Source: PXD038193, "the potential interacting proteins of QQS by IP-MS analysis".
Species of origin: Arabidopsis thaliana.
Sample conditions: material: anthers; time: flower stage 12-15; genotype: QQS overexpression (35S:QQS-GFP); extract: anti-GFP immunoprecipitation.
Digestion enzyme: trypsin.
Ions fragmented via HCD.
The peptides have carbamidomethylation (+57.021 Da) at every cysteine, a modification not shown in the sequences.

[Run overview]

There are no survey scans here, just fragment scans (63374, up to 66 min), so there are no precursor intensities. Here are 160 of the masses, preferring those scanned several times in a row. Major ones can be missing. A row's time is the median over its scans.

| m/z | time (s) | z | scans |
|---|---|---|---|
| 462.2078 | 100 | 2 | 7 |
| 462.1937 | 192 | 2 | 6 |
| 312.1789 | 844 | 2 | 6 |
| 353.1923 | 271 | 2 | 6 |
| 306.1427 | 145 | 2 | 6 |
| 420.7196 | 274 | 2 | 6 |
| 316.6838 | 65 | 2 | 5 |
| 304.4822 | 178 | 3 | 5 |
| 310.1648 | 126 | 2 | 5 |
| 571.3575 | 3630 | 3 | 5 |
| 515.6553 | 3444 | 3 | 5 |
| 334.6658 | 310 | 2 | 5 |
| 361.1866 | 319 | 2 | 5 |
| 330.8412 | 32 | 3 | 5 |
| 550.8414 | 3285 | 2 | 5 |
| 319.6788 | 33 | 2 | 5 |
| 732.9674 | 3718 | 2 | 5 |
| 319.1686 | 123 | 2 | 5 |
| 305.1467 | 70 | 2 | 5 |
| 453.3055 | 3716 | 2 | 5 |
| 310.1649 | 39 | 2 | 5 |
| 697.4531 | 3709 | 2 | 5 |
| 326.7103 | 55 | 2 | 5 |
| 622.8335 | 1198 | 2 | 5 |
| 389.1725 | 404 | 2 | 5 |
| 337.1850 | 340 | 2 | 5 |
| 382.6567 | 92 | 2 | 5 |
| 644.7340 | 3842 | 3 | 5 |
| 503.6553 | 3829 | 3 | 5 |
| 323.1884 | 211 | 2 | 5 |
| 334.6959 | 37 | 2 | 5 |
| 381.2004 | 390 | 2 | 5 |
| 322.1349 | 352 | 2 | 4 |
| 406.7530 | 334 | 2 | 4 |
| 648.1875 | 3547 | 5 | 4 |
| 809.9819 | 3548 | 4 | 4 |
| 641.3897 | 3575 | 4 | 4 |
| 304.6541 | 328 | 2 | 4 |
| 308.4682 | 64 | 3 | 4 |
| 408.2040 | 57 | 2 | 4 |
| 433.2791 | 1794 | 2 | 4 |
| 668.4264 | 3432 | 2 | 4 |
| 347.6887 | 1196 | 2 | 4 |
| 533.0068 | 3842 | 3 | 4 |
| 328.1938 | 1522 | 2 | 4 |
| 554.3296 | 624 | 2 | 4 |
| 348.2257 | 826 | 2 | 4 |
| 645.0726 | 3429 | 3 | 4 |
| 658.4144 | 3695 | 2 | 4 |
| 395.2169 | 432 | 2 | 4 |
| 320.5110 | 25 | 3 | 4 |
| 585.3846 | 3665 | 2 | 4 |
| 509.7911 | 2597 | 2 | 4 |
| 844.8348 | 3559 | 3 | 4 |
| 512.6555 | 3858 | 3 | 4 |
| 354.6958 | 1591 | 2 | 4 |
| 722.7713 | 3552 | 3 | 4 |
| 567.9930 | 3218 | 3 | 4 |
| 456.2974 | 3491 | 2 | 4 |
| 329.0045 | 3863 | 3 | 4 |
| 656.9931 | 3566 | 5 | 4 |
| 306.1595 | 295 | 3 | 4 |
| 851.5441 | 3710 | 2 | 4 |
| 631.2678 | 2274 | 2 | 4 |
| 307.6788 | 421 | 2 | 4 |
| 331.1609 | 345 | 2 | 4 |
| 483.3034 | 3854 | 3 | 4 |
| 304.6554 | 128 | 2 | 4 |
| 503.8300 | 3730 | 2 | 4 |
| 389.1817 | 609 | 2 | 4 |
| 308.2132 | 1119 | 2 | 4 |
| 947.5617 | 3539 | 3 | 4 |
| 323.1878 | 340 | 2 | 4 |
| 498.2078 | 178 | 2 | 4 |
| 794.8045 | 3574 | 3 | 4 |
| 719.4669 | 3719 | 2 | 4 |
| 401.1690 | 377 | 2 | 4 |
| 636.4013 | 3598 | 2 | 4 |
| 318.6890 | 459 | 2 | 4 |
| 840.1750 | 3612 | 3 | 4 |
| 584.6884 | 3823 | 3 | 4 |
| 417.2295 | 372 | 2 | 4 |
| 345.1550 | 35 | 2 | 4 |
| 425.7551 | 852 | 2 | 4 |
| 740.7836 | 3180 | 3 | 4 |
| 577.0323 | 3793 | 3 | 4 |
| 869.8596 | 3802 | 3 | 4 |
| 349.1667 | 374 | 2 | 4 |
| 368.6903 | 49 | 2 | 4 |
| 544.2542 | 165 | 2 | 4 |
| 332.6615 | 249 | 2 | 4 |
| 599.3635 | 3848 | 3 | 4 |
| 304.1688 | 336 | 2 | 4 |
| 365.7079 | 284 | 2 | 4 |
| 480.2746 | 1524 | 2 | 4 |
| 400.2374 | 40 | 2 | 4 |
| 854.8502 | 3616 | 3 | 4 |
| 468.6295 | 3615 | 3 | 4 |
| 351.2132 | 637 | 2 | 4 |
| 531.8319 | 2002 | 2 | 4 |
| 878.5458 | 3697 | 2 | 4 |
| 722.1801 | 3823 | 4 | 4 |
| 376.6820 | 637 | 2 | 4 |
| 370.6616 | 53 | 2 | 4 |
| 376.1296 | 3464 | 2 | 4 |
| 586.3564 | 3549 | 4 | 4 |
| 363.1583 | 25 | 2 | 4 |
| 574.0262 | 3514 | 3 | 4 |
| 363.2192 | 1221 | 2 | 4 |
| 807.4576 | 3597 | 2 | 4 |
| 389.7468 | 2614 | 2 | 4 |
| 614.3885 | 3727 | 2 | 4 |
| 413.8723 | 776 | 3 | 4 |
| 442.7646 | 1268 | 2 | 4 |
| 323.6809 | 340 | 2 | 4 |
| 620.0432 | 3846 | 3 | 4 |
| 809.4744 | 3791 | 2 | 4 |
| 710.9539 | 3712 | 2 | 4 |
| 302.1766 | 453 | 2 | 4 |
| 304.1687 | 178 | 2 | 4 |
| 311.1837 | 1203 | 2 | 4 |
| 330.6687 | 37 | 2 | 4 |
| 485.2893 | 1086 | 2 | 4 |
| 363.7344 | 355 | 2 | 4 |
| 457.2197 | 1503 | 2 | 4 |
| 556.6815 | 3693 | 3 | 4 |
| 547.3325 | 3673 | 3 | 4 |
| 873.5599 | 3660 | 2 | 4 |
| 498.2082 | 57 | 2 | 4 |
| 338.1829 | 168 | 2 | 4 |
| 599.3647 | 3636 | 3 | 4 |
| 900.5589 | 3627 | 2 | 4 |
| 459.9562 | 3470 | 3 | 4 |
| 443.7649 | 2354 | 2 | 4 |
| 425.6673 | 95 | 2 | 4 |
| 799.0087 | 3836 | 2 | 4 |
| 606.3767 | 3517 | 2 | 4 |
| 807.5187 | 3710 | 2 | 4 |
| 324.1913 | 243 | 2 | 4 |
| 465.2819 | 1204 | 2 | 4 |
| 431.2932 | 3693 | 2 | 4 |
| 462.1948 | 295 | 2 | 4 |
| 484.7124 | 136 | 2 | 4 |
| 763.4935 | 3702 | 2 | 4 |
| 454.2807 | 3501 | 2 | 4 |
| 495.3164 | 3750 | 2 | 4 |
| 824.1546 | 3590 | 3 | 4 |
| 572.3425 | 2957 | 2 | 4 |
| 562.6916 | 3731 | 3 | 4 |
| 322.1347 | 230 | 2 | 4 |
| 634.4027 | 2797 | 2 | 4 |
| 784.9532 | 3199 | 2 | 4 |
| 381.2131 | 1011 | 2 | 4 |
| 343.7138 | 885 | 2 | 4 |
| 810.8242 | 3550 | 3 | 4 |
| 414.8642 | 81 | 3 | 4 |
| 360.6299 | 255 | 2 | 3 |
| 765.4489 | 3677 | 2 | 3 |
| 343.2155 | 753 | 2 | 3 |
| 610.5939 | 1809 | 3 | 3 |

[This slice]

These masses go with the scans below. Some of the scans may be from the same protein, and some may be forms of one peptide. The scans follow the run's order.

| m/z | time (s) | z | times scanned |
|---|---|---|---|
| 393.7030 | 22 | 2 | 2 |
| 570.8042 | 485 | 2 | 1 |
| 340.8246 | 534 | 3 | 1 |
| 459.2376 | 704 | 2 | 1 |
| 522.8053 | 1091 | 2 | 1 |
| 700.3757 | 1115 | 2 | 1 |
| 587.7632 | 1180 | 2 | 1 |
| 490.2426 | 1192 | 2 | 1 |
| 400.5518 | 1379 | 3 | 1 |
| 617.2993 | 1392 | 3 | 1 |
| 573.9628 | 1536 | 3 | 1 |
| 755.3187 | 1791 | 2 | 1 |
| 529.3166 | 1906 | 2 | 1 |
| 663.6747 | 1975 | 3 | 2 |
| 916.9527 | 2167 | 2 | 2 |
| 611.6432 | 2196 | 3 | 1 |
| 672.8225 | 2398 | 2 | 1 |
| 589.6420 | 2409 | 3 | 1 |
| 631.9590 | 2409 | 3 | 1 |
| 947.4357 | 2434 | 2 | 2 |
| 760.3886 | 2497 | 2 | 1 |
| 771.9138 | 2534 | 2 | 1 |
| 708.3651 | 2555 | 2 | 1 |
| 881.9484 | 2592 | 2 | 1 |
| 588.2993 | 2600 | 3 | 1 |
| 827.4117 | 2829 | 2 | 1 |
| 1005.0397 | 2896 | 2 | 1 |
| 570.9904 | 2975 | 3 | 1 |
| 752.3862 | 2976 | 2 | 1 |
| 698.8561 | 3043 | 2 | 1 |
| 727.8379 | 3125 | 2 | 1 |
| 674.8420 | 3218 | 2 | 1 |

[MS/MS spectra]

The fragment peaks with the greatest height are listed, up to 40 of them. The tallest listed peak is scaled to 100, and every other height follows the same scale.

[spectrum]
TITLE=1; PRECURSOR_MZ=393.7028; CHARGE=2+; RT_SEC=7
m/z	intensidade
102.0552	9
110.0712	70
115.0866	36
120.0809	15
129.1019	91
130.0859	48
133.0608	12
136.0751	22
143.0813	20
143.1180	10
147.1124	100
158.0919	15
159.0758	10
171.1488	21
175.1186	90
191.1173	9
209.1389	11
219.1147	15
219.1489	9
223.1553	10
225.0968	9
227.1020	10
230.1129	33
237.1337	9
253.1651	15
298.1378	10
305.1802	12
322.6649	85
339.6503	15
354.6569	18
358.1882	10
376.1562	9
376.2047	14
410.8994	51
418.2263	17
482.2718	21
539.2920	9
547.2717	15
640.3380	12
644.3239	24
What each peak is:
147.1124 → y1
418.2263 → y4
547.2717 → y5
644.3239 → y6
322.6649 → y6^2
358.1882 → y7^2
143.0813 → b2
129.1019 → y1-H2O
130.0859 → y1-NH3
115.0866 → a2
298.1378 → internal APE
102.0552 → imm(E)
Ranked matches:
1. AAPEAAEK: almost certain
Source protein: Acetyl-coenzyme A carboxylase carboxyl transferase subunit alpha, chloroplastic (CAC3, Q9LD43)

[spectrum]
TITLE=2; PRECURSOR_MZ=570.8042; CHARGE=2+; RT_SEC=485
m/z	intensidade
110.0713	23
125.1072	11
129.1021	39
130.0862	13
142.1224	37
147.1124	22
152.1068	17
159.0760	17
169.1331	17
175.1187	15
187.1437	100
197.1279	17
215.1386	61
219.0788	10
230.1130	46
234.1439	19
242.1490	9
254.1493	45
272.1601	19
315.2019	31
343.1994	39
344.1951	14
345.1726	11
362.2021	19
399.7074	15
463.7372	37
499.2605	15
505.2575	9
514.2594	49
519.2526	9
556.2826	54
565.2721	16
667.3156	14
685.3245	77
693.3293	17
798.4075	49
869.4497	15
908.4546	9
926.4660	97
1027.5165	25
What each peak is:
147.1124 → y1
234.1439 → y2
362.2021 → y3
499.2605 → y4
556.2826 → y5
685.3245 → y6
798.4075 → y7
399.7074 → y7^2
869.4497 → y8
926.4660 → y9
463.7372 → y9^2
1027.5165 → y10
514.2594 → y10^2
215.1386 → b2
272.1601 → b3
343.1994 → b4
129.1021 → y1-H2O
130.0862 → y1-NH3
344.1951 → y3-H2O
345.1726 → y3-NH3
667.3156 → y6-H2O
908.4546 → y9-H2O
505.2575 → y10-H2O^2
197.1279 → b2-H2O
254.1493 → b3-H2O
187.1437 → a2
315.2019 → a4
159.0760 → internal TG
230.1130 → internal TGA
242.1490 → internal GAI
110.0713 → imm(H)
Ranked matches:
1. LTGAIEGHQSK: almost certain
Source protein: Farnesyl pyrophosphate synthase 1, mitochondrial (FPS1, Q09152)

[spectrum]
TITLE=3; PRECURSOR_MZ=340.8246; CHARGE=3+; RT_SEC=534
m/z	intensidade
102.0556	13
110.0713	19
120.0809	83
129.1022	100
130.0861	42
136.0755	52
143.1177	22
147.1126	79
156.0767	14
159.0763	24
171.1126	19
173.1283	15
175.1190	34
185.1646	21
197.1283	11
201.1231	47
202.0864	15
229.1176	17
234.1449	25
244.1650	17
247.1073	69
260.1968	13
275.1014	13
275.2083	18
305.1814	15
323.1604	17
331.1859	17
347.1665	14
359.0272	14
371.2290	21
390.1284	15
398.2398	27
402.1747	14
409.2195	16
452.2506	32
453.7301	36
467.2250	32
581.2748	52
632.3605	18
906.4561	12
What each peak is:
175.1190 → y1
347.1665 → y3
102.0556 → imm(E)
110.0713 → imm(H)
120.0809 → imm(F)
Ranked matches:
1. FM[Oxidation]ELHGDR: less likely
2. SHVMTCASK: less likely
Source protein: Acetyl-coenzyme A carboxylase carboxyl transferase subunit alpha, chloroplastic (CAC3, Q9LD43), if the peptide is right

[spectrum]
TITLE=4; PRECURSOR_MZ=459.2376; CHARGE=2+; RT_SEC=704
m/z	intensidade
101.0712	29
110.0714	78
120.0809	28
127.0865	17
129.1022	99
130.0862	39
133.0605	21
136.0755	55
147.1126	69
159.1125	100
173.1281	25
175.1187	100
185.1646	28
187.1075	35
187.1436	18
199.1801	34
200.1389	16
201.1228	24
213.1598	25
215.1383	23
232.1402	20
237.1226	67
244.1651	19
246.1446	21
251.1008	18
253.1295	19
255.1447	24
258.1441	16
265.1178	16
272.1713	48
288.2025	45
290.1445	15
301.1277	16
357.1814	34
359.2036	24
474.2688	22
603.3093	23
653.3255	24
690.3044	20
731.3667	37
What each peak is:
175.1187 → y1
290.1445 → y2
474.2688 → y4
603.3093 → y5
731.3667 → y6
187.1075 → b2
357.1814 → y6-H2O^2
159.1125 → a2
101.0712 → imm(Q)
Ranked matches:
1. SVQEALDR: almost certain
Source protein: Phosphatidylserine decarboxylase proenzyme 2 (PSD2, A0A7G2F3P2)

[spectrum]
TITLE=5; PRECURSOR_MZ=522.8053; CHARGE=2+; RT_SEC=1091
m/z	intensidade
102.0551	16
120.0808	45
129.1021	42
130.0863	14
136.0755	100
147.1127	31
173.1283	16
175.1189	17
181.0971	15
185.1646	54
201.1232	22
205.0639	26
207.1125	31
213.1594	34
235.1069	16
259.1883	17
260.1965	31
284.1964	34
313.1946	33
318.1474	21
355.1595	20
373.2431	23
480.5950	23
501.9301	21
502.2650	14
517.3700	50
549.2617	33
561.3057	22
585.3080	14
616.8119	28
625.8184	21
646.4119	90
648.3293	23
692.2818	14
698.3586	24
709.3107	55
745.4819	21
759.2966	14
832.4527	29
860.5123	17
What each peak is:
147.1127 → y1
549.2617 → y7
648.3293 → y8
832.4527 → y10
213.1594 → b2
284.1964 → b3
129.1021 → y1-H2O
130.0863 → y1-NH3
185.1646 → a2
Ranked matches:
1. IVALVGGSGSGK: highly likely
Source protein: Phosphatidylserine decarboxylase proenzyme 2 (PSD2, A0A7G2F3P2)

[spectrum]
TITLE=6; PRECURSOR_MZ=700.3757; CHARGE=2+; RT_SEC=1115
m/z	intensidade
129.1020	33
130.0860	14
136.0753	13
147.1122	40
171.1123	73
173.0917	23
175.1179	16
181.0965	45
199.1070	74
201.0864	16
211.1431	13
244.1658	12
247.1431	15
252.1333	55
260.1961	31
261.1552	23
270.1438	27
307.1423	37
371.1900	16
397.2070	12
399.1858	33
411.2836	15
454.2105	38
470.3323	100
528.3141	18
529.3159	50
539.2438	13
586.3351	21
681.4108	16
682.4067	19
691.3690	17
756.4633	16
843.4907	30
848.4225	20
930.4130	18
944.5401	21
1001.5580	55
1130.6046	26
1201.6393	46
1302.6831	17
What each peak is:
147.1122 → y1
260.1961 → y2
470.3323 → y4
756.4633 → y7
843.4907 → y8
944.5401 → y9
1001.5580 → y10
1130.6046 → y11
1201.6393 → y12
1302.6831 → y13
199.1070 → b2
270.1438 → b3
399.1858 → b4
930.4130 → b10
129.1020 → y1-H2O
130.0860 → y1-NH3
181.0965 → b2-H2O
252.1333 → b3-H2O
539.2438 → b6-H2O
171.1123 → a2
371.1900 → a4
691.3690 → p-H2O^2
173.0917 → internal TA
201.0864 → internal AE
211.1431 → internal PL
Ranked matches:
1. PTAEGTSSAQPLLK: almost certain
Source protein: Pollen coat oleosin-glycine rich protein (A0MFE6)

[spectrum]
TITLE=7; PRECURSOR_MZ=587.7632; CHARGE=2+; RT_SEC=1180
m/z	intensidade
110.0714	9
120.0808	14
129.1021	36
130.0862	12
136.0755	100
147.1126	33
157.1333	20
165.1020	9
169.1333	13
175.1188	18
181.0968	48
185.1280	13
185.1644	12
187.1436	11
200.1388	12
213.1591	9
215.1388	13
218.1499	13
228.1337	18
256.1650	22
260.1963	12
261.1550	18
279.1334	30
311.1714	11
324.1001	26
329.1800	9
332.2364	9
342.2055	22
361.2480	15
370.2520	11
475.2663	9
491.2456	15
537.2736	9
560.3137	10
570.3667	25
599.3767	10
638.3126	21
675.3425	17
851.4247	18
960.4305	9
What each peak is:
147.1126 → y1
261.1550 → y2
491.2456 → y4
638.3126 → y5
851.4247 → y7
324.1001 → b2
129.1021 → y1-H2O
130.0862 → y1-NH3
120.0808 → imm(F)
136.0755 → imm(Y)
Ranked matches:
1. YCNVFTENK: almost certain
Source protein: Phosphatidylserine decarboxylase proenzyme 2 (PSD2, A0A7G2F3P2) (or a close relative)

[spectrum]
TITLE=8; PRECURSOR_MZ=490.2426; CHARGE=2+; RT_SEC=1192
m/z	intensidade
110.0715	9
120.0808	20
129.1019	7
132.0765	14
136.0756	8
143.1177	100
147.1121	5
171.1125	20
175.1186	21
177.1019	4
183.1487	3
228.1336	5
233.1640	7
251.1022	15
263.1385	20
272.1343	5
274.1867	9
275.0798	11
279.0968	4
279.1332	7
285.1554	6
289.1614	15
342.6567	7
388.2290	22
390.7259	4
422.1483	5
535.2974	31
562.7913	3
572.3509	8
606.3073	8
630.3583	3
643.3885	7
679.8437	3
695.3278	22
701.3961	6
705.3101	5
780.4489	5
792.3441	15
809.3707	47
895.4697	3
What each peak is:
175.1186 → y1
289.1614 → y2
388.2290 → y3
535.2974 → y4
695.3278 → y5
809.3707 → y6
171.1125 → b2
285.1554 → b3
272.1343 → y2-NH3
792.3441 → y6-NH3
143.1177 → a2
228.1336 → internal IN
275.0798 → internal NC
422.1483 → internal NCF
120.0808 → imm(F)
Ranked matches:
1. GINCFVNR: almost certain
Source protein: T-complex protein 1 subunit beta (CCT2, Q940P8)

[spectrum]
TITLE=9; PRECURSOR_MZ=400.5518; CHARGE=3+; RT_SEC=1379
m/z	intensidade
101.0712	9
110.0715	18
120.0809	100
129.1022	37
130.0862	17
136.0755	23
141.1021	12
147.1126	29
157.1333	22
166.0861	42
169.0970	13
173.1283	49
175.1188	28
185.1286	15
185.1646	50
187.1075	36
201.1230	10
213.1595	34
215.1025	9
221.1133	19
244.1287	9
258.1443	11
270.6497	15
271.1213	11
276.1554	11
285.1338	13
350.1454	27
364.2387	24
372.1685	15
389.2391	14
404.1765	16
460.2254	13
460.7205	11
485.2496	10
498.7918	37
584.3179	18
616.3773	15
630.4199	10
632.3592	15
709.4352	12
What each peak is:
147.1126 → y1
276.1554 → y2
389.2391 → y3
632.3592 → y6
285.1338 → b2
372.1685 → b3
129.1022 → y1-H2O
130.0862 → y1-NH3
258.1443 → y2-H2O
244.1287 → internal VSG
110.0715 → imm(H)
120.0809 → imm(F)
Ranked matches:
1. FHSPVSGVIEK: almost certain
Source protein: Phosphatidylserine decarboxylase proenzyme 2 (PSD2, A0A7G2F3P2)

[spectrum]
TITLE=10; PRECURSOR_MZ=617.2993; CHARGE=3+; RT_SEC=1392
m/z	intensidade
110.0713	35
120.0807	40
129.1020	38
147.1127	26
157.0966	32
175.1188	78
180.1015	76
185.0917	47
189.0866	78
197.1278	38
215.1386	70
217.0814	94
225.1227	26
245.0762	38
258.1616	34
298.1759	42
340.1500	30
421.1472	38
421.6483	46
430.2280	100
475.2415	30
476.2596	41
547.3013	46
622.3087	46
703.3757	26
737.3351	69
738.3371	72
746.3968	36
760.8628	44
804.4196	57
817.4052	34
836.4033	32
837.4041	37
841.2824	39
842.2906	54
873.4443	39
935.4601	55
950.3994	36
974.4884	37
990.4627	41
What each peak is:
147.1127 → y1
873.4443 → y7
760.8628 → y13^2
817.4052 → y14^2
217.0814 → b2
129.1020 → y1-H2O
189.0866 → a2
Ranked matches:
1. SEISDSTEKPIWNSEK: highly likely
Source protein: Phosphatidylserine decarboxylase proenzyme 2 (PSD2, A0A7G2F3P2)
Likely co-fragmented peptide: CENHNADVAVDFYHR (3+, m/z 616.27): y1 175.1188, y3 475.2415, y4 622.3087, y5 737.3351, y6 836.4033, b7 841.2824

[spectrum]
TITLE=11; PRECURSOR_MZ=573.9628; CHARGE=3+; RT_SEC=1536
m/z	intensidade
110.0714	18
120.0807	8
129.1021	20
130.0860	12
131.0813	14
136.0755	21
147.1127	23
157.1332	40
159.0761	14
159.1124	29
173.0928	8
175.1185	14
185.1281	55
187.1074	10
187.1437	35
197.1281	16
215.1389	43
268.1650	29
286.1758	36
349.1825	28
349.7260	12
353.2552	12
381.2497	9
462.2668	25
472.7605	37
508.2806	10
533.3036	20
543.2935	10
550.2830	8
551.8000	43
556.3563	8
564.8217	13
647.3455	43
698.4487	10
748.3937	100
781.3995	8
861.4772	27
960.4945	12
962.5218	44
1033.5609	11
What each peak is:
147.1127 → y1
698.4487 → y6
349.7260 → y6^2
781.3995 → y13^2
550.2830 → y14^3
159.0761 → b2
129.1021 → y1-H2O
130.0860 → y1-NH3
131.0813 → a2
110.0714 → imm(H)
Ranked matches:
1. ASSEEHLMHPVLIEK: about even
Source protein: Acetyl-coenzyme A carboxylase carboxyl transferase subunit alpha, chloroplastic (CAC3, Q9LD43), if the peptide is right

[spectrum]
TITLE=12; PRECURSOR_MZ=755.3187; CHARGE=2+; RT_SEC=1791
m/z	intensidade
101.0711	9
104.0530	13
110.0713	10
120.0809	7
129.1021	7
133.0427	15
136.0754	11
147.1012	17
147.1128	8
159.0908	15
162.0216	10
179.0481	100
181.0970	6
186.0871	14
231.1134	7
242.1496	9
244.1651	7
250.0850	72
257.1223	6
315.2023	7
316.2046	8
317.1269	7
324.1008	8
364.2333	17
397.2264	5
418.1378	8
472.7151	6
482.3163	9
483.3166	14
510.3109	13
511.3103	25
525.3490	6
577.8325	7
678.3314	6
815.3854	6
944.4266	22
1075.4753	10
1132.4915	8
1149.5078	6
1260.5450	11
What each peak is:
179.0481 → y1
250.0850 → y2
364.2333 → b3
815.3854 → b7
944.4266 → b8
472.7151 → b8^2
1075.4753 → b9
1132.4915 → b10
1260.5450 → b11
418.1378 → y4-NH3
186.0871 → internal GQ
257.1223 → internal GQA
317.1269 → internal MGQ
101.0711 → imm(Q)
104.0530 → imm(M)
110.0713 → imm(H)
120.0809 → imm(F)
133.0427 → imm(C(cam))
Ranked matches:
1. LIHFSGCEMGQAC: almost certain
Source protein: T-complex protein 1 subunit beta (CCT2, Q940P8)

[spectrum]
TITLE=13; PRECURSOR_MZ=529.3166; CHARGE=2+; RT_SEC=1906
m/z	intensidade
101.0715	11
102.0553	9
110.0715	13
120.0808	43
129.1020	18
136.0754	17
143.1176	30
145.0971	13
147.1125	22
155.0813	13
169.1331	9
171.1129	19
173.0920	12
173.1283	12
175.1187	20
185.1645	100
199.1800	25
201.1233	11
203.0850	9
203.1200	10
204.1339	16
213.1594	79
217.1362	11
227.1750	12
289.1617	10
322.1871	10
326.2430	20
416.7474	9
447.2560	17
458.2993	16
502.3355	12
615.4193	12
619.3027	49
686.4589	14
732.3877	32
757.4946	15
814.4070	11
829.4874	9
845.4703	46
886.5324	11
What each peak is: no ion series assigned
Ranked matches: unidentified

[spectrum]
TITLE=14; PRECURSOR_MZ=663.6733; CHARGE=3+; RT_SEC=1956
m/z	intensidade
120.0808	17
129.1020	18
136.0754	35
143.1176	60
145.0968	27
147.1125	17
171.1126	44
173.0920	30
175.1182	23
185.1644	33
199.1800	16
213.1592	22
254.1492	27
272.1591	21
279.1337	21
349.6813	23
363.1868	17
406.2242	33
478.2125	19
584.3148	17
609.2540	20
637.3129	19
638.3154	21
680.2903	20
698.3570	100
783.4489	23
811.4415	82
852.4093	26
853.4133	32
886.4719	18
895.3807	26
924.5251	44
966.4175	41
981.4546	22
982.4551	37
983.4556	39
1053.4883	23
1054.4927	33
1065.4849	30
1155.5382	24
What each peak is:
147.1125 → y1
363.1868 → y3
478.2125 → y4
609.2540 → y5
680.2903 → y6
895.3807 → y8
966.4175 → y9
1065.4849 → y10
584.3148 → b5
698.3570 → b6
349.6813 → b6^2
811.4415 → b7
406.2242 → b7^2
924.5251 → b8
129.1020 → y1-H2O
173.0920 → y3-H2O^2
783.4489 → a7
143.1176 → internal VA-CO
171.1126 → internal VA
185.1644 → internal LV-CO
213.1592 → internal LV
Ranked matches:
1. RIENANILVANTAMDTDK: almost certain
Source protein: T-complex protein 1 subunit beta (CCT2, Q940P8)

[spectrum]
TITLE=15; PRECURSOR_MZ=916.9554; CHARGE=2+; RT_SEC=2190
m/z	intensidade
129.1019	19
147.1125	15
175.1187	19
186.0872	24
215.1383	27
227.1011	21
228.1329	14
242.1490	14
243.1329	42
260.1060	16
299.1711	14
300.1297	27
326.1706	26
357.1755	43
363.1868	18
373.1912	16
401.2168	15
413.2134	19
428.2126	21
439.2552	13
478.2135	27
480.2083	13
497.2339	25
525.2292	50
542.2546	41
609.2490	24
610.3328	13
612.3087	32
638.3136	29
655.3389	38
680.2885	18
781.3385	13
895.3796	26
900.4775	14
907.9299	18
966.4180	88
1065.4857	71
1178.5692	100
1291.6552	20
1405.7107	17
Against scan 14, this peptide measures about 156.10 Da lighter. Recurring here: that scan's y1, y3, y4, y5, y6, y8, y9 and y10. Shifted by that mass: that scan's b5 to 428.2126 (b4 here), b6 to 542.2546 (b5 here), b7 to 655.3389 (b6 here).
What each peak is:
147.1125 → y1
363.1868 → y3
478.2135 → y4
609.2490 → y5
680.2885 → y6
781.3385 → y7
895.3796 → y8
966.4180 → y9
1065.4857 → y10
1178.5692 → y11
1291.6552 → y12
243.1329 → b2
357.1755 → b3
428.2126 → b4
542.2546 → b5
655.3389 → b6
129.1019 → y1-H2O
525.2292 → b5-NH3
638.3136 → b6-NH3
215.1383 → a2
186.0872 → internal NA
228.1329 → internal NI
299.1711 → internal ANI
300.1297 → internal NAN
413.2134 → internal NANI
Ranked matches:
1. IENANILVANTAMDTDK: almost certain
Source protein: T-complex protein 1 subunit beta (CCT2, Q940P8)

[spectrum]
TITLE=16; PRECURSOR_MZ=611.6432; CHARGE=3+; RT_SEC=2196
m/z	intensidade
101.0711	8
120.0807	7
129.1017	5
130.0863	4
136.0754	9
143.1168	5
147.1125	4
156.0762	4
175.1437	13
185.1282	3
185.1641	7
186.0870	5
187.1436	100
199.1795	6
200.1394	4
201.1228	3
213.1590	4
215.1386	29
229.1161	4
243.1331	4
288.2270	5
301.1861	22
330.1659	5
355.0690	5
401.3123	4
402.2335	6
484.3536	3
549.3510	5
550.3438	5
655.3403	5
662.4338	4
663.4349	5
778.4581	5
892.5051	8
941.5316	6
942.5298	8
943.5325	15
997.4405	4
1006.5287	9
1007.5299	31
Same neutral mass as scan 15, at another charge and at about the same time. Shared peaks include scan 15's b2, b6 and y1.
What each peak is:
147.1125 → y1
243.1331 → b2
655.3403 → b6
129.1017 → y1-H2O
130.0863 → y1-NH3
215.1386 → a2
Ranked matches:
1. IENANILVANTAMDTDK: about even
Source protein: T-complex protein 1 subunit beta (CCT2, Q940P8), if the peptide is right

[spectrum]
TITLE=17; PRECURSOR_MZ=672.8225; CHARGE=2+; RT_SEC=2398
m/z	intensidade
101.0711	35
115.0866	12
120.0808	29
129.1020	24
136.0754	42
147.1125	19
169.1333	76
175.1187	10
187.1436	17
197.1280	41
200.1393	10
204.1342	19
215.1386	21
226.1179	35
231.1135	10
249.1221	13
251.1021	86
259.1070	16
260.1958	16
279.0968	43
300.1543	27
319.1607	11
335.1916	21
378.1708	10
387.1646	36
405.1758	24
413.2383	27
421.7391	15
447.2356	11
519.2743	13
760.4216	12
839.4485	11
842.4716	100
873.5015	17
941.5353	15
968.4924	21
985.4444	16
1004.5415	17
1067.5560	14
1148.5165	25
What each peak is:
147.1125 → y1
204.1342 → y2
447.2356 → y4
985.4444 → y10
1148.5165 → y11
197.1280 → b2
129.1020 → y1-H2O
169.1333 → a2
120.0808 → imm(F)
136.0754 → imm(Y)
Ranked matches:
1. PVYGGYGGFWGGK: highly likely
Source protein: Pollen coat oleosin-glycine rich protein (A0MFE6)

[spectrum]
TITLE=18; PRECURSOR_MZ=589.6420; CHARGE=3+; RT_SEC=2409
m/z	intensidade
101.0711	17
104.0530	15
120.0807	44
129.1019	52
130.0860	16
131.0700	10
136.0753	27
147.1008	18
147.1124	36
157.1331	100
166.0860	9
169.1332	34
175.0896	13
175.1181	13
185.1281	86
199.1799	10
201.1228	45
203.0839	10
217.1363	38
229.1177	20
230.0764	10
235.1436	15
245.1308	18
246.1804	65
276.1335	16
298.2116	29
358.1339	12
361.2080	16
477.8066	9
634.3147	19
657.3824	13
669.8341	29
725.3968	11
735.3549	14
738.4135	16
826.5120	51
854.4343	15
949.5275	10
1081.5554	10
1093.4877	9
What each peak is:
147.1124 → y1
246.1804 → y2
361.2080 → y3
725.3968 → y6
854.4343 → y7
1081.5554 → y9
634.3147 → y11^2
669.8341 → y12^2
735.3549 → y13^2
185.1281 → b2
298.2116 → b3
129.1019 → y1-H2O
130.0860 → y1-NH3
157.1331 → a2
175.0896 → internal MA-CO
201.1228 → internal ID-CO
203.0839 → internal MA
217.1363 → internal LM-CO
229.1177 → internal ID
245.1308 → internal LM
104.0530 → imm(M)
Ranked matches:
1. ALLMAGENLENHIDVK: almost certain
Source protein: Farnesyl pyrophosphate synthase 1, mitochondrial (FPS1, Q09152)

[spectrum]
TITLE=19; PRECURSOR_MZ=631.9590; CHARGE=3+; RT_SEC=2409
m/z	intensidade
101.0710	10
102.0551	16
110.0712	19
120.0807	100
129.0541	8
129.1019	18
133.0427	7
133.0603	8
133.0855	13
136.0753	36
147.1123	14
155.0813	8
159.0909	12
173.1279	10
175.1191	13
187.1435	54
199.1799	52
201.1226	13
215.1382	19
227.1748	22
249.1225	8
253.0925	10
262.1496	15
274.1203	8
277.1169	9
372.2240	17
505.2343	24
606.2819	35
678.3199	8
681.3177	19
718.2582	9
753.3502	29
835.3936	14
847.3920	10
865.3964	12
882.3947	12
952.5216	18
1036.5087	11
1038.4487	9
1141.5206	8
What each peak is:
175.1191 → y1
262.1496 → y2
505.2343 → y4
606.2819 → y5
753.3502 → y6
882.3947 → y7
681.3177 → b6
865.3964 → b8
1141.5206 → b10
847.3920 → b8-H2O
199.1799 → internal LL-CO
227.1748 → internal LL
249.1225 → internal FT
253.0925 → internal HD
277.1169 → internal FE
102.0551 → imm(E)
110.0712 → imm(H)
120.0807 → imm(F)
Ranked matches:
1. SDLLHDPSFEFTNESR: almost certain
Source protein: Farnesyl pyrophosphate synthase 1, mitochondrial (FPS1, Q09152)

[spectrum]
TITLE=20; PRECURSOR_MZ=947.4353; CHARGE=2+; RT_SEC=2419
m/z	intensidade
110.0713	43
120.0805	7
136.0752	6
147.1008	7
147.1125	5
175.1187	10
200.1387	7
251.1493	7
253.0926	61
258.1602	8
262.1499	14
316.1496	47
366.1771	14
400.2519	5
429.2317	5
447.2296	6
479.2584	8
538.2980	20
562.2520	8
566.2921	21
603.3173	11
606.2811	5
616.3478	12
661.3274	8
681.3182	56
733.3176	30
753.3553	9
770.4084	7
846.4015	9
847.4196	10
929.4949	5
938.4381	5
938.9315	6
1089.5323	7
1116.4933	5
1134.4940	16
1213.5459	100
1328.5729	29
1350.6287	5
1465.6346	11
Same neutral mass as scan 19, at another charge and at about the same time. Recurring here: scan 19's b6, y1, y2, y5 and y6.
What each peak is:
175.1187 → y1
262.1499 → y2
606.2811 → y5
753.3553 → y6
1116.4933 → y9
1213.5459 → y10
1328.5729 → y11
1465.6346 → y12
733.3176 → y12^2
846.4015 → y14^2
316.1496 → b3
429.2317 → b4
566.2921 → b5
681.3182 → b6
562.2520 → b10-H2O^2
538.2980 → a5
251.1493 → internal LH
253.0926 → internal HD
366.1771 → internal LHD
479.2584 → internal DLLH
110.0713 → imm(H)
120.0805 → imm(F)
Ranked matches:
1. SDLLHDPSFEFTNESR: almost certain
Source protein: Farnesyl pyrophosphate synthase 1, mitochondrial (FPS1, Q09152)

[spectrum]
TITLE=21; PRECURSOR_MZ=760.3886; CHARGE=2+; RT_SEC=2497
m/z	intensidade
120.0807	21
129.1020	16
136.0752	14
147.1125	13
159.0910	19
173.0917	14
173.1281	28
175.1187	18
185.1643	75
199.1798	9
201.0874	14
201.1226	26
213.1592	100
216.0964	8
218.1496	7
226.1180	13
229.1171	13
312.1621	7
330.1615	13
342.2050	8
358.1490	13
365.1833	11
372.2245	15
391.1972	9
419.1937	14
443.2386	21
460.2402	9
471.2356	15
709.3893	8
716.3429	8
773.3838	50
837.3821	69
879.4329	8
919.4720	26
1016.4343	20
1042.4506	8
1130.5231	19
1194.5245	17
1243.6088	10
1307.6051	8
What each peak is:
147.1125 → y1
218.1496 → y2
365.1833 → y3
837.3821 → y7
419.1937 → y7^2
1194.5245 → y11
1307.6051 → y12
213.1592 → b2
129.1020 → y1-H2O
201.1226 → y2-NH3
773.3838 → y7-CH4SO
1130.5231 → y11-CH4SO
1243.6088 → y12-CH4SO
185.1643 → a2
358.1490 → internal GGGW
159.0910 → imm(W)
Ranked matches:
1. VLLGGGWPEM[Oxidation]VM[Oxidation]AK: highly likely
Source protein: T-complex protein 1 subunit beta (CCT2, Q940P8)

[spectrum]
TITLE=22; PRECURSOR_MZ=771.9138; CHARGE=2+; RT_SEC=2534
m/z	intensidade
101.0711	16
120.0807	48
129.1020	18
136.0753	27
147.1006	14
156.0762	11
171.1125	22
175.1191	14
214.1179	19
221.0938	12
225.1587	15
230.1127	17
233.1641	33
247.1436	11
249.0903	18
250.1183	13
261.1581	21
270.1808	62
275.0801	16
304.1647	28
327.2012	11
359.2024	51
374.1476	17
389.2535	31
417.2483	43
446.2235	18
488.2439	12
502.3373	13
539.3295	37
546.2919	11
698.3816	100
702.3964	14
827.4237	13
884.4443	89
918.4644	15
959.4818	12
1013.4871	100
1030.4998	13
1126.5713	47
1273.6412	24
What each peak is:
175.1191 → y1
359.2024 → y3
488.2439 → y4
698.3816 → y6
827.4237 → y7
884.4443 → y8
1013.4871 → y9
1126.5713 → y10
1273.6412 → y11
171.1125 → b2
270.1808 → b3
417.2483 → b4
389.2535 → a4
233.1641 → internal FI-CO
247.1436 → internal VF
261.1581 → internal FI
304.1647 → internal GVF
120.0807 → imm(F)
Ranked matches:
1. IGVFIEGEPIEPSR: almost certain
Source protein: Acetyl-coenzyme A carboxylase carboxyl transferase subunit alpha, chloroplastic (CAC3, Q9LD43)

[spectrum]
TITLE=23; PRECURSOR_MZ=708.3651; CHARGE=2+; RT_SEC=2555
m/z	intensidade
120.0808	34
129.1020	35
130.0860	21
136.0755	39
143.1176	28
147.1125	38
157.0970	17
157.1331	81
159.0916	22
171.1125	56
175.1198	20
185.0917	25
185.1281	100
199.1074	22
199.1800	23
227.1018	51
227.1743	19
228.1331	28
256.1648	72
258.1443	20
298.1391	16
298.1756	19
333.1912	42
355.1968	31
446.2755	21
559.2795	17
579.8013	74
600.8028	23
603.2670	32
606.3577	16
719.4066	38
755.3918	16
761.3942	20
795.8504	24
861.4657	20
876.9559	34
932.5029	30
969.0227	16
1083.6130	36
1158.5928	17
What each peak is:
147.1125 → y1
333.1912 → y2
446.2755 → y3
861.4657 → y7
932.5029 → y8
1158.5928 → y10
579.8013 → y10^2
171.1125 → b2
258.1443 → b3
355.1968 → b4
129.1020 → y1-H2O
130.0860 → y1-NH3
143.1176 → a2
256.1648 → internal AAI
298.1391 → internal PEA
159.0916 → imm(W)
Ranked matches:
1. VASPEACAAILWK: highly likely
Source protein: Acetyl-coenzyme A carboxylase carboxyl transferase subunit alpha, chloroplastic (CAC3, Q9LD43)

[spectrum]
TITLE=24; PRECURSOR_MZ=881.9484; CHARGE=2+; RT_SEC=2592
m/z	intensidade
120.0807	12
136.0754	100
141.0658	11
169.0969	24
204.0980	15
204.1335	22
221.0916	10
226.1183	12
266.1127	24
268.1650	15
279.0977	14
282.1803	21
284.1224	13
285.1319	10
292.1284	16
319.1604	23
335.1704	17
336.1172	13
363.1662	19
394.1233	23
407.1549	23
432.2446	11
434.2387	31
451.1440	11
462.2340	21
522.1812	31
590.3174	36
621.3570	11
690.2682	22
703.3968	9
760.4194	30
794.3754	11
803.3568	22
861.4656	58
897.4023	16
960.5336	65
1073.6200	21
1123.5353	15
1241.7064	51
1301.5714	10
What each peak is:
204.1335 → y2
319.1604 → y3
432.2446 → y4
590.3174 → y6
703.3968 → y7
760.4194 → y8
861.4656 → y9
960.5336 → y10
1073.6200 → y11
1241.7064 → y13
621.3570 → y13^2
292.1284 → b3
407.1549 → b4
522.1812 → b5
690.2682 → b7
803.3568 → b8
169.0969 → internal PA
221.0916 → internal GY
279.0977 → internal YD
282.1803 → internal PAI
284.1224 → internal DPA
336.1172 → internal GYD
394.1233 → internal YDD
451.1440 → internal GYDD
136.0754 → imm(Y)
Ranked matches:
1. AGYDDPAIVTGIGTIDGK: almost certain
Source protein: Acetyl-coenzyme A carboxylase carboxyl transferase subunit alpha, chloroplastic (CAC3, Q9LD43)

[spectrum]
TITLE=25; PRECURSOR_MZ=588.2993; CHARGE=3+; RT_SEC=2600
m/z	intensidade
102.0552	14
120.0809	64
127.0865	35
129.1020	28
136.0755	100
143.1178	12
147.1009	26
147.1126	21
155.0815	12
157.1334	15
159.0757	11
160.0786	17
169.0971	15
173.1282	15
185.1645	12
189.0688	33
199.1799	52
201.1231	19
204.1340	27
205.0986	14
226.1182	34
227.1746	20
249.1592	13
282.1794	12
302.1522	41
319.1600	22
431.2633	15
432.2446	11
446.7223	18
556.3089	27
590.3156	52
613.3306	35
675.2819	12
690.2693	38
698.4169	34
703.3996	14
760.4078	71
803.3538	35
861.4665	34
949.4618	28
The same neutral mass as scan 24, in a different charge state and at about the same time. Shared peaks include that scan's b8, y2, y3, y4, y6, y7, y8 and y9.
What each peak is:
147.1126 → y1
204.1340 → y2
319.1600 → y3
432.2446 → y4
590.3156 → y6
703.3996 → y7
760.4078 → y8
861.4665 → y9
690.2693 → b7
803.3538 → b8
129.1020 → y1-H2O
282.1794 → internal PAI
136.0755 → imm(Y)
Ranked matches:
1. AGYDDPAIVTGIGTIDGK: almost certain
Source protein: Acetyl-coenzyme A carboxylase carboxyl transferase subunit alpha, chloroplastic (CAC3, Q9LD43)

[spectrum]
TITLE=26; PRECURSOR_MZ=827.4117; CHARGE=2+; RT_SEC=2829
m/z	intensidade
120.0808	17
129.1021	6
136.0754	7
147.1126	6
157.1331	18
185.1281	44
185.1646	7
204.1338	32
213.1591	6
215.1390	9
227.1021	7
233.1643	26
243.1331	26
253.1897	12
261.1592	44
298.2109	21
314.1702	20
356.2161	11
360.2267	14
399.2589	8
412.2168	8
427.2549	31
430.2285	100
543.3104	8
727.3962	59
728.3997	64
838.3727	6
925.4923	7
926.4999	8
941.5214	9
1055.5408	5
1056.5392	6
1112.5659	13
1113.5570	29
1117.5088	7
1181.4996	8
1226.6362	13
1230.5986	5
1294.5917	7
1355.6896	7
What each peak is:
838.3727 → y7
1181.4996 → y10
1294.5917 → y11
261.1592 → b2
360.2267 → b3
1117.5088 → y10-CH4SO
1230.5986 → y11-CH4SO
233.1643 → a2
120.0808 → imm(F)
Ranked matches:
1. FLVLDDIM[Oxidation]DNSVTR: more likely than not
Source protein: Farnesyl pyrophosphate synthase 1, mitochondrial (FPS1, Q09152) (or a close relative), if the peptide is right

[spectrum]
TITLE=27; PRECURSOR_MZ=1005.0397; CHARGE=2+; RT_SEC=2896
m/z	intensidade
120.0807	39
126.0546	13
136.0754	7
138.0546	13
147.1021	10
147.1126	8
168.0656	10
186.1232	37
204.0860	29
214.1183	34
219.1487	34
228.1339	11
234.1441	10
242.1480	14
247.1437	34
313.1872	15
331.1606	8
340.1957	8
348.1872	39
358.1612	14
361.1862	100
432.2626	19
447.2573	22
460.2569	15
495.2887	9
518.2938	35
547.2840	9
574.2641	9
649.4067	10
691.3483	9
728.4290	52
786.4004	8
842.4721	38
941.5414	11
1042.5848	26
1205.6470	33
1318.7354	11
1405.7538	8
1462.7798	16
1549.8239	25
What each peak is:
147.1126 → y1
234.1441 → y2
348.1872 → y3
447.2573 → y4
518.2938 → y5
728.4290 → y7
842.4721 → y8
941.5414 → y9
1042.5848 → y10
1205.6470 → y11
1318.7354 → y12
1405.7538 → y13
1462.7798 → y14
1549.8239 → y15
247.1437 → b2
361.1862 → b3
460.2569 → b4
547.2840 → b5
691.3483 → b7
331.1606 → y3-NH3
786.4004 → b8-H2O
219.1487 → a2
432.2626 → a4
186.1232 → internal VN-CO
214.1183 → internal VN
313.1872 → internal VNV
495.2887 → internal PIAVN
120.0807 → imm(F)
136.0754 → imm(Y)
Ranked matches:
1. FVNVSGSLYTVNPIAVNSK: almost certain
Source protein: Phosphatidylserine decarboxylase proenzyme 2 (PSD2, A0A7G2F3P2)

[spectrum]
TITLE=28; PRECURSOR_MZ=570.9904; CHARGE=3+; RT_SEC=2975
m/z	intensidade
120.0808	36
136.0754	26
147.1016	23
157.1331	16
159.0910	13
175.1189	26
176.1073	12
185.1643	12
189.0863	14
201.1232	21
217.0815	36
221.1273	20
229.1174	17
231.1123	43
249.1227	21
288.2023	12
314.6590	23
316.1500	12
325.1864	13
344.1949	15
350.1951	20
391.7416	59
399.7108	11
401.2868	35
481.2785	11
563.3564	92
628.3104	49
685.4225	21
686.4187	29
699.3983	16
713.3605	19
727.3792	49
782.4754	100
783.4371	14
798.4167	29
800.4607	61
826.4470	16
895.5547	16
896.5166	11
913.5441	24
What each peak is:
175.1189 → y1
288.2023 → y2
401.2868 → y3
686.4187 → y6
800.4607 → y7
913.5441 → y8
325.1864 → b3
481.2785 → b5
628.3104 → b6
727.3792 → b7
798.4167 → b8
783.4371 → y7-NH3
896.5166 → y8-NH3
Ranked matches:
1. VPQVGM[Oxidation]VAINDGILLR: almost certain
Source protein: Farnesyl pyrophosphate synthase 1, mitochondrial (FPS1, Q09152)

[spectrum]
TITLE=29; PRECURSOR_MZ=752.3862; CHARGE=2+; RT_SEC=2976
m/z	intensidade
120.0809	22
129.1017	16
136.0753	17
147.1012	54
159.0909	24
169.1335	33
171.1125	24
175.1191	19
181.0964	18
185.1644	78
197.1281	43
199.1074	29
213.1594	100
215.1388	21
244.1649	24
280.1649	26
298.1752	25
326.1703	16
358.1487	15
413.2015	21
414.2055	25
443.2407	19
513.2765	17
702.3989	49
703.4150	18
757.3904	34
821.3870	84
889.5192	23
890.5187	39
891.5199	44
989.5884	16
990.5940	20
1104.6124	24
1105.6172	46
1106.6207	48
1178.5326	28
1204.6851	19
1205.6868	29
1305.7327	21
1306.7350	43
What each peak is:
821.3870 → y7
1178.5326 → y11
213.1594 → b2
129.1017 → y1-H2O
757.3904 → y7-CH4SO
185.1644 → a2
358.1487 → internal GGGW
159.0909 → imm(W)
Ranked matches:
1. VLLGGGWPEMVM[Oxidation]AK: about even
2. VLLGGGWPEM[Oxidation]VMAK: less likely
Source protein: T-complex protein 1 subunit beta (CCT2, Q940P8), if the peptide is right

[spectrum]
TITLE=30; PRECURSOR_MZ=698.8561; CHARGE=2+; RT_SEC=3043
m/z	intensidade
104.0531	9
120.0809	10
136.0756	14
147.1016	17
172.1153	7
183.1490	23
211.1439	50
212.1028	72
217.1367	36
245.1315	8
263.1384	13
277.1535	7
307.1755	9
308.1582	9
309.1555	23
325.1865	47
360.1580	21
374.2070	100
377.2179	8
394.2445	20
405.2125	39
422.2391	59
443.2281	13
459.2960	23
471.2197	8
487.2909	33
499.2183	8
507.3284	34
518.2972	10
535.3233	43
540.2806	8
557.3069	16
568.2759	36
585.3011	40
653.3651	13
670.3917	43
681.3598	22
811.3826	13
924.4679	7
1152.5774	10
What each peak is:
811.3826 → y7
924.4679 → y8
1152.5774 → y10
245.1315 → b2
360.1580 → b3
568.2759 → y10-NH3^2
217.1367 → a2
104.0531 → imm(M)
120.0809 → imm(F)
Ranked matches:
1. MIDLITTFEGEK: about even
Source protein: Farnesyl pyrophosphate synthase 1, mitochondrial (FPS1, Q09152), if the peptide is right

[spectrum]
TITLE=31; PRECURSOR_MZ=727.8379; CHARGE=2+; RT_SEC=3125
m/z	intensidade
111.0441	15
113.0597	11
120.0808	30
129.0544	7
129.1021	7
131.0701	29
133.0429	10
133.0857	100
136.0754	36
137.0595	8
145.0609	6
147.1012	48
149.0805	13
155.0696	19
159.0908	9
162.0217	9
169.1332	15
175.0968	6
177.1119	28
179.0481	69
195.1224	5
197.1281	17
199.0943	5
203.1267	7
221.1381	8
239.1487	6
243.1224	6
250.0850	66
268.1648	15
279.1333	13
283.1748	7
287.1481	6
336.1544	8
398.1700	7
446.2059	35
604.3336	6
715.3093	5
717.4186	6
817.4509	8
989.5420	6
What each peak is:
179.0481 → y1
250.0850 → y2
446.2059 → y4
336.1544 → b3
715.3093 → b6-H2O
268.1648 → internal PVA
398.1700 → internal AYY
120.0808 → imm(F)
133.0429 → imm(C(cam))
136.0754 → imm(Y)
Ranked matches:
1. TAYYSFYLPVAC: highly likely
Source protein: Farnesyl pyrophosphate synthase 1, mitochondrial (FPS1, Q09152) (or a close relative)

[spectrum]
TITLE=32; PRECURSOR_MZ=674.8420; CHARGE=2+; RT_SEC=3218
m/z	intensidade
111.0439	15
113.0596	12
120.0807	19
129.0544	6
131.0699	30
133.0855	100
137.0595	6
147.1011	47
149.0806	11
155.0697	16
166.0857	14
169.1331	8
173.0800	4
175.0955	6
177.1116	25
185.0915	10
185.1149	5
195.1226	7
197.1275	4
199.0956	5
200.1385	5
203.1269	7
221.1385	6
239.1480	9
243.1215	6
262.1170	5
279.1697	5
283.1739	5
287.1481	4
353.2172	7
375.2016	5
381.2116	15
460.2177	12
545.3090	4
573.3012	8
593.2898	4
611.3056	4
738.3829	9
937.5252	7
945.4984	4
What each peak is:
166.0857 → y1
279.1697 → y2
738.3829 → y6
611.3056 → b6
375.2016 → y3-H2O
593.2898 → b6-H2O
120.0807 → imm(F)
Ranked matches:
1. ETPSPVPTFNLF: more likely than not
Source protein: hypothetical protein (AN1_LOCUS17500, A0A654FMW9), if the peptide is right

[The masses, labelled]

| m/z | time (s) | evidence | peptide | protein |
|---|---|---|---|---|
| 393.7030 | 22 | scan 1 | AAPEAAEK | CAC3 |
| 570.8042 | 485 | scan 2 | LTGAIEGHQSK | FPS1 |
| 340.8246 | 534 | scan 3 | FM[Oxidation]ELHGDR (only a guess) | CAC3, if the peptide is right |
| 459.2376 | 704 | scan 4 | SVQEALDR | PSD2 |
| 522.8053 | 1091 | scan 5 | IVALVGGSGSGK | PSD2 |
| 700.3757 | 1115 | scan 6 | PTAEGTSSAQPLLK | Pollen coat oleosin-glycine rich protein (A0MFE6) |
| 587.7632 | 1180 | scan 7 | YCNVFTENK | PSD2 (or a close relative) |
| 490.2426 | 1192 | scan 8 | GINCFVNR | CCT2 |
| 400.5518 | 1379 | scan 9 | FHSPVSGVIEK | PSD2 |
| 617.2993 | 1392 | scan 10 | SEISDSTEKPIWNSEK | PSD2 |
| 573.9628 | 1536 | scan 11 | ASSEEHLMHPVLIEK (uncertain) | CAC3, if the peptide is right |
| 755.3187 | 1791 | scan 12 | LIHFSGCEMGQAC | CCT2 |
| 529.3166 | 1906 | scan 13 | unlabelled | - |
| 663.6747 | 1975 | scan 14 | RIENANILVANTAMDTDK | CCT2 |
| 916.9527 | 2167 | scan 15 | IENANILVANTAMDTDK | CCT2 |
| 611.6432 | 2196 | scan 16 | IENANILVANTAMDTDK (uncertain) | CCT2, if the peptide is right |
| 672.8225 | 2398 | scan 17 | PVYGGYGGFWGGK | Pollen coat oleosin-glycine rich protein (A0MFE6) |
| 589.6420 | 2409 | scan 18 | ALLMAGENLENHIDVK | FPS1 |
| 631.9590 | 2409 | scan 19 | SDLLHDPSFEFTNESR | FPS1 |
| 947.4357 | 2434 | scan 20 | SDLLHDPSFEFTNESR | FPS1 |
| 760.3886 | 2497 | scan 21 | VLLGGGWPEM[Oxidation]VM[Oxidation]AK | CCT2 |
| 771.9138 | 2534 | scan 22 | IGVFIEGEPIEPSR | CAC3 |
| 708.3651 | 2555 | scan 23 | VASPEACAAILWK | CAC3 |
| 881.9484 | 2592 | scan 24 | AGYDDPAIVTGIGTIDGK | CAC3 |
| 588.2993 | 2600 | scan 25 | AGYDDPAIVTGIGTIDGK | CAC3 |
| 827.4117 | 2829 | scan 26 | FLVLDDIM[Oxidation]DNSVTR (uncertain) | FPS1 (or a close relative), if the peptide is right |
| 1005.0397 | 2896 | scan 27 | FVNVSGSLYTVNPIAVNSK | PSD2 |
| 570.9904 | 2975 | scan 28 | VPQVGM[Oxidation]VAINDGILLR | FPS1 |
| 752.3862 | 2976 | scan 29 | VLLGGGWPEMVM[Oxidation]AK (only a guess) | CCT2, if the peptide is right |
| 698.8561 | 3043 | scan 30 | MIDLITTFEGEK (uncertain) | FPS1, if the peptide is right |
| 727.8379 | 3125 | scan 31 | TAYYSFYLPVAC | FPS1 (or a close relative) |
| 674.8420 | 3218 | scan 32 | ETPSPVPTFNLF (uncertain) | hypothetical protein (A0A654FMW9), if the peptide is right |

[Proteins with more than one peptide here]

- Scans 1, 22, 23, 24 and 25: 4 peptides of Acetyl-coenzyme A carboxylase carboxyl transferase subunit alpha, chloroplastic (CAC3, Q9LD43). These scans cover residues 183-200, 316-328, 332-339 and 405-418 of its 769 residues. Scans 3 and 11 may belong here too.
- Scans 2, 18, 19, 20, 28 and 31: 5 peptides of Farnesyl pyrophosphate synthase 1, mitochondrial (FPS1, Q09152). These scans cover residues 59-74, 153-168, 233-260 and 356-366 of its 384 residues. 1 of the peptides could also come from a close relative. Scans 26 and 30 may belong here too.
- Scans 4, 5, 7, 9, 10 and 27: 6 peptides of Phosphatidylserine decarboxylase proenzyme 2 (PSD2, A0A7G2F3P2). These scans cover residues 391-402, 537-544, 1299-1314 and 1712-1750 of its 2192 residues. 1 of the peptides could also come from a close relative.
- Scans 6 and 17: 2 peptides of Pollen coat oleosin-glycine rich protein (A0MFE6). These scans cover residues 89-102 and 104-116 of its 229 residues.
- Scans 8, 12, 14, 15 and 21: 5 peptides of T-complex protein 1 subunit beta (CCT2, Q940P8). These scans cover residues 226-243, 281-288, 354-366 and 401-414 of its 527 residues. Scans 16 and 29 may belong here too.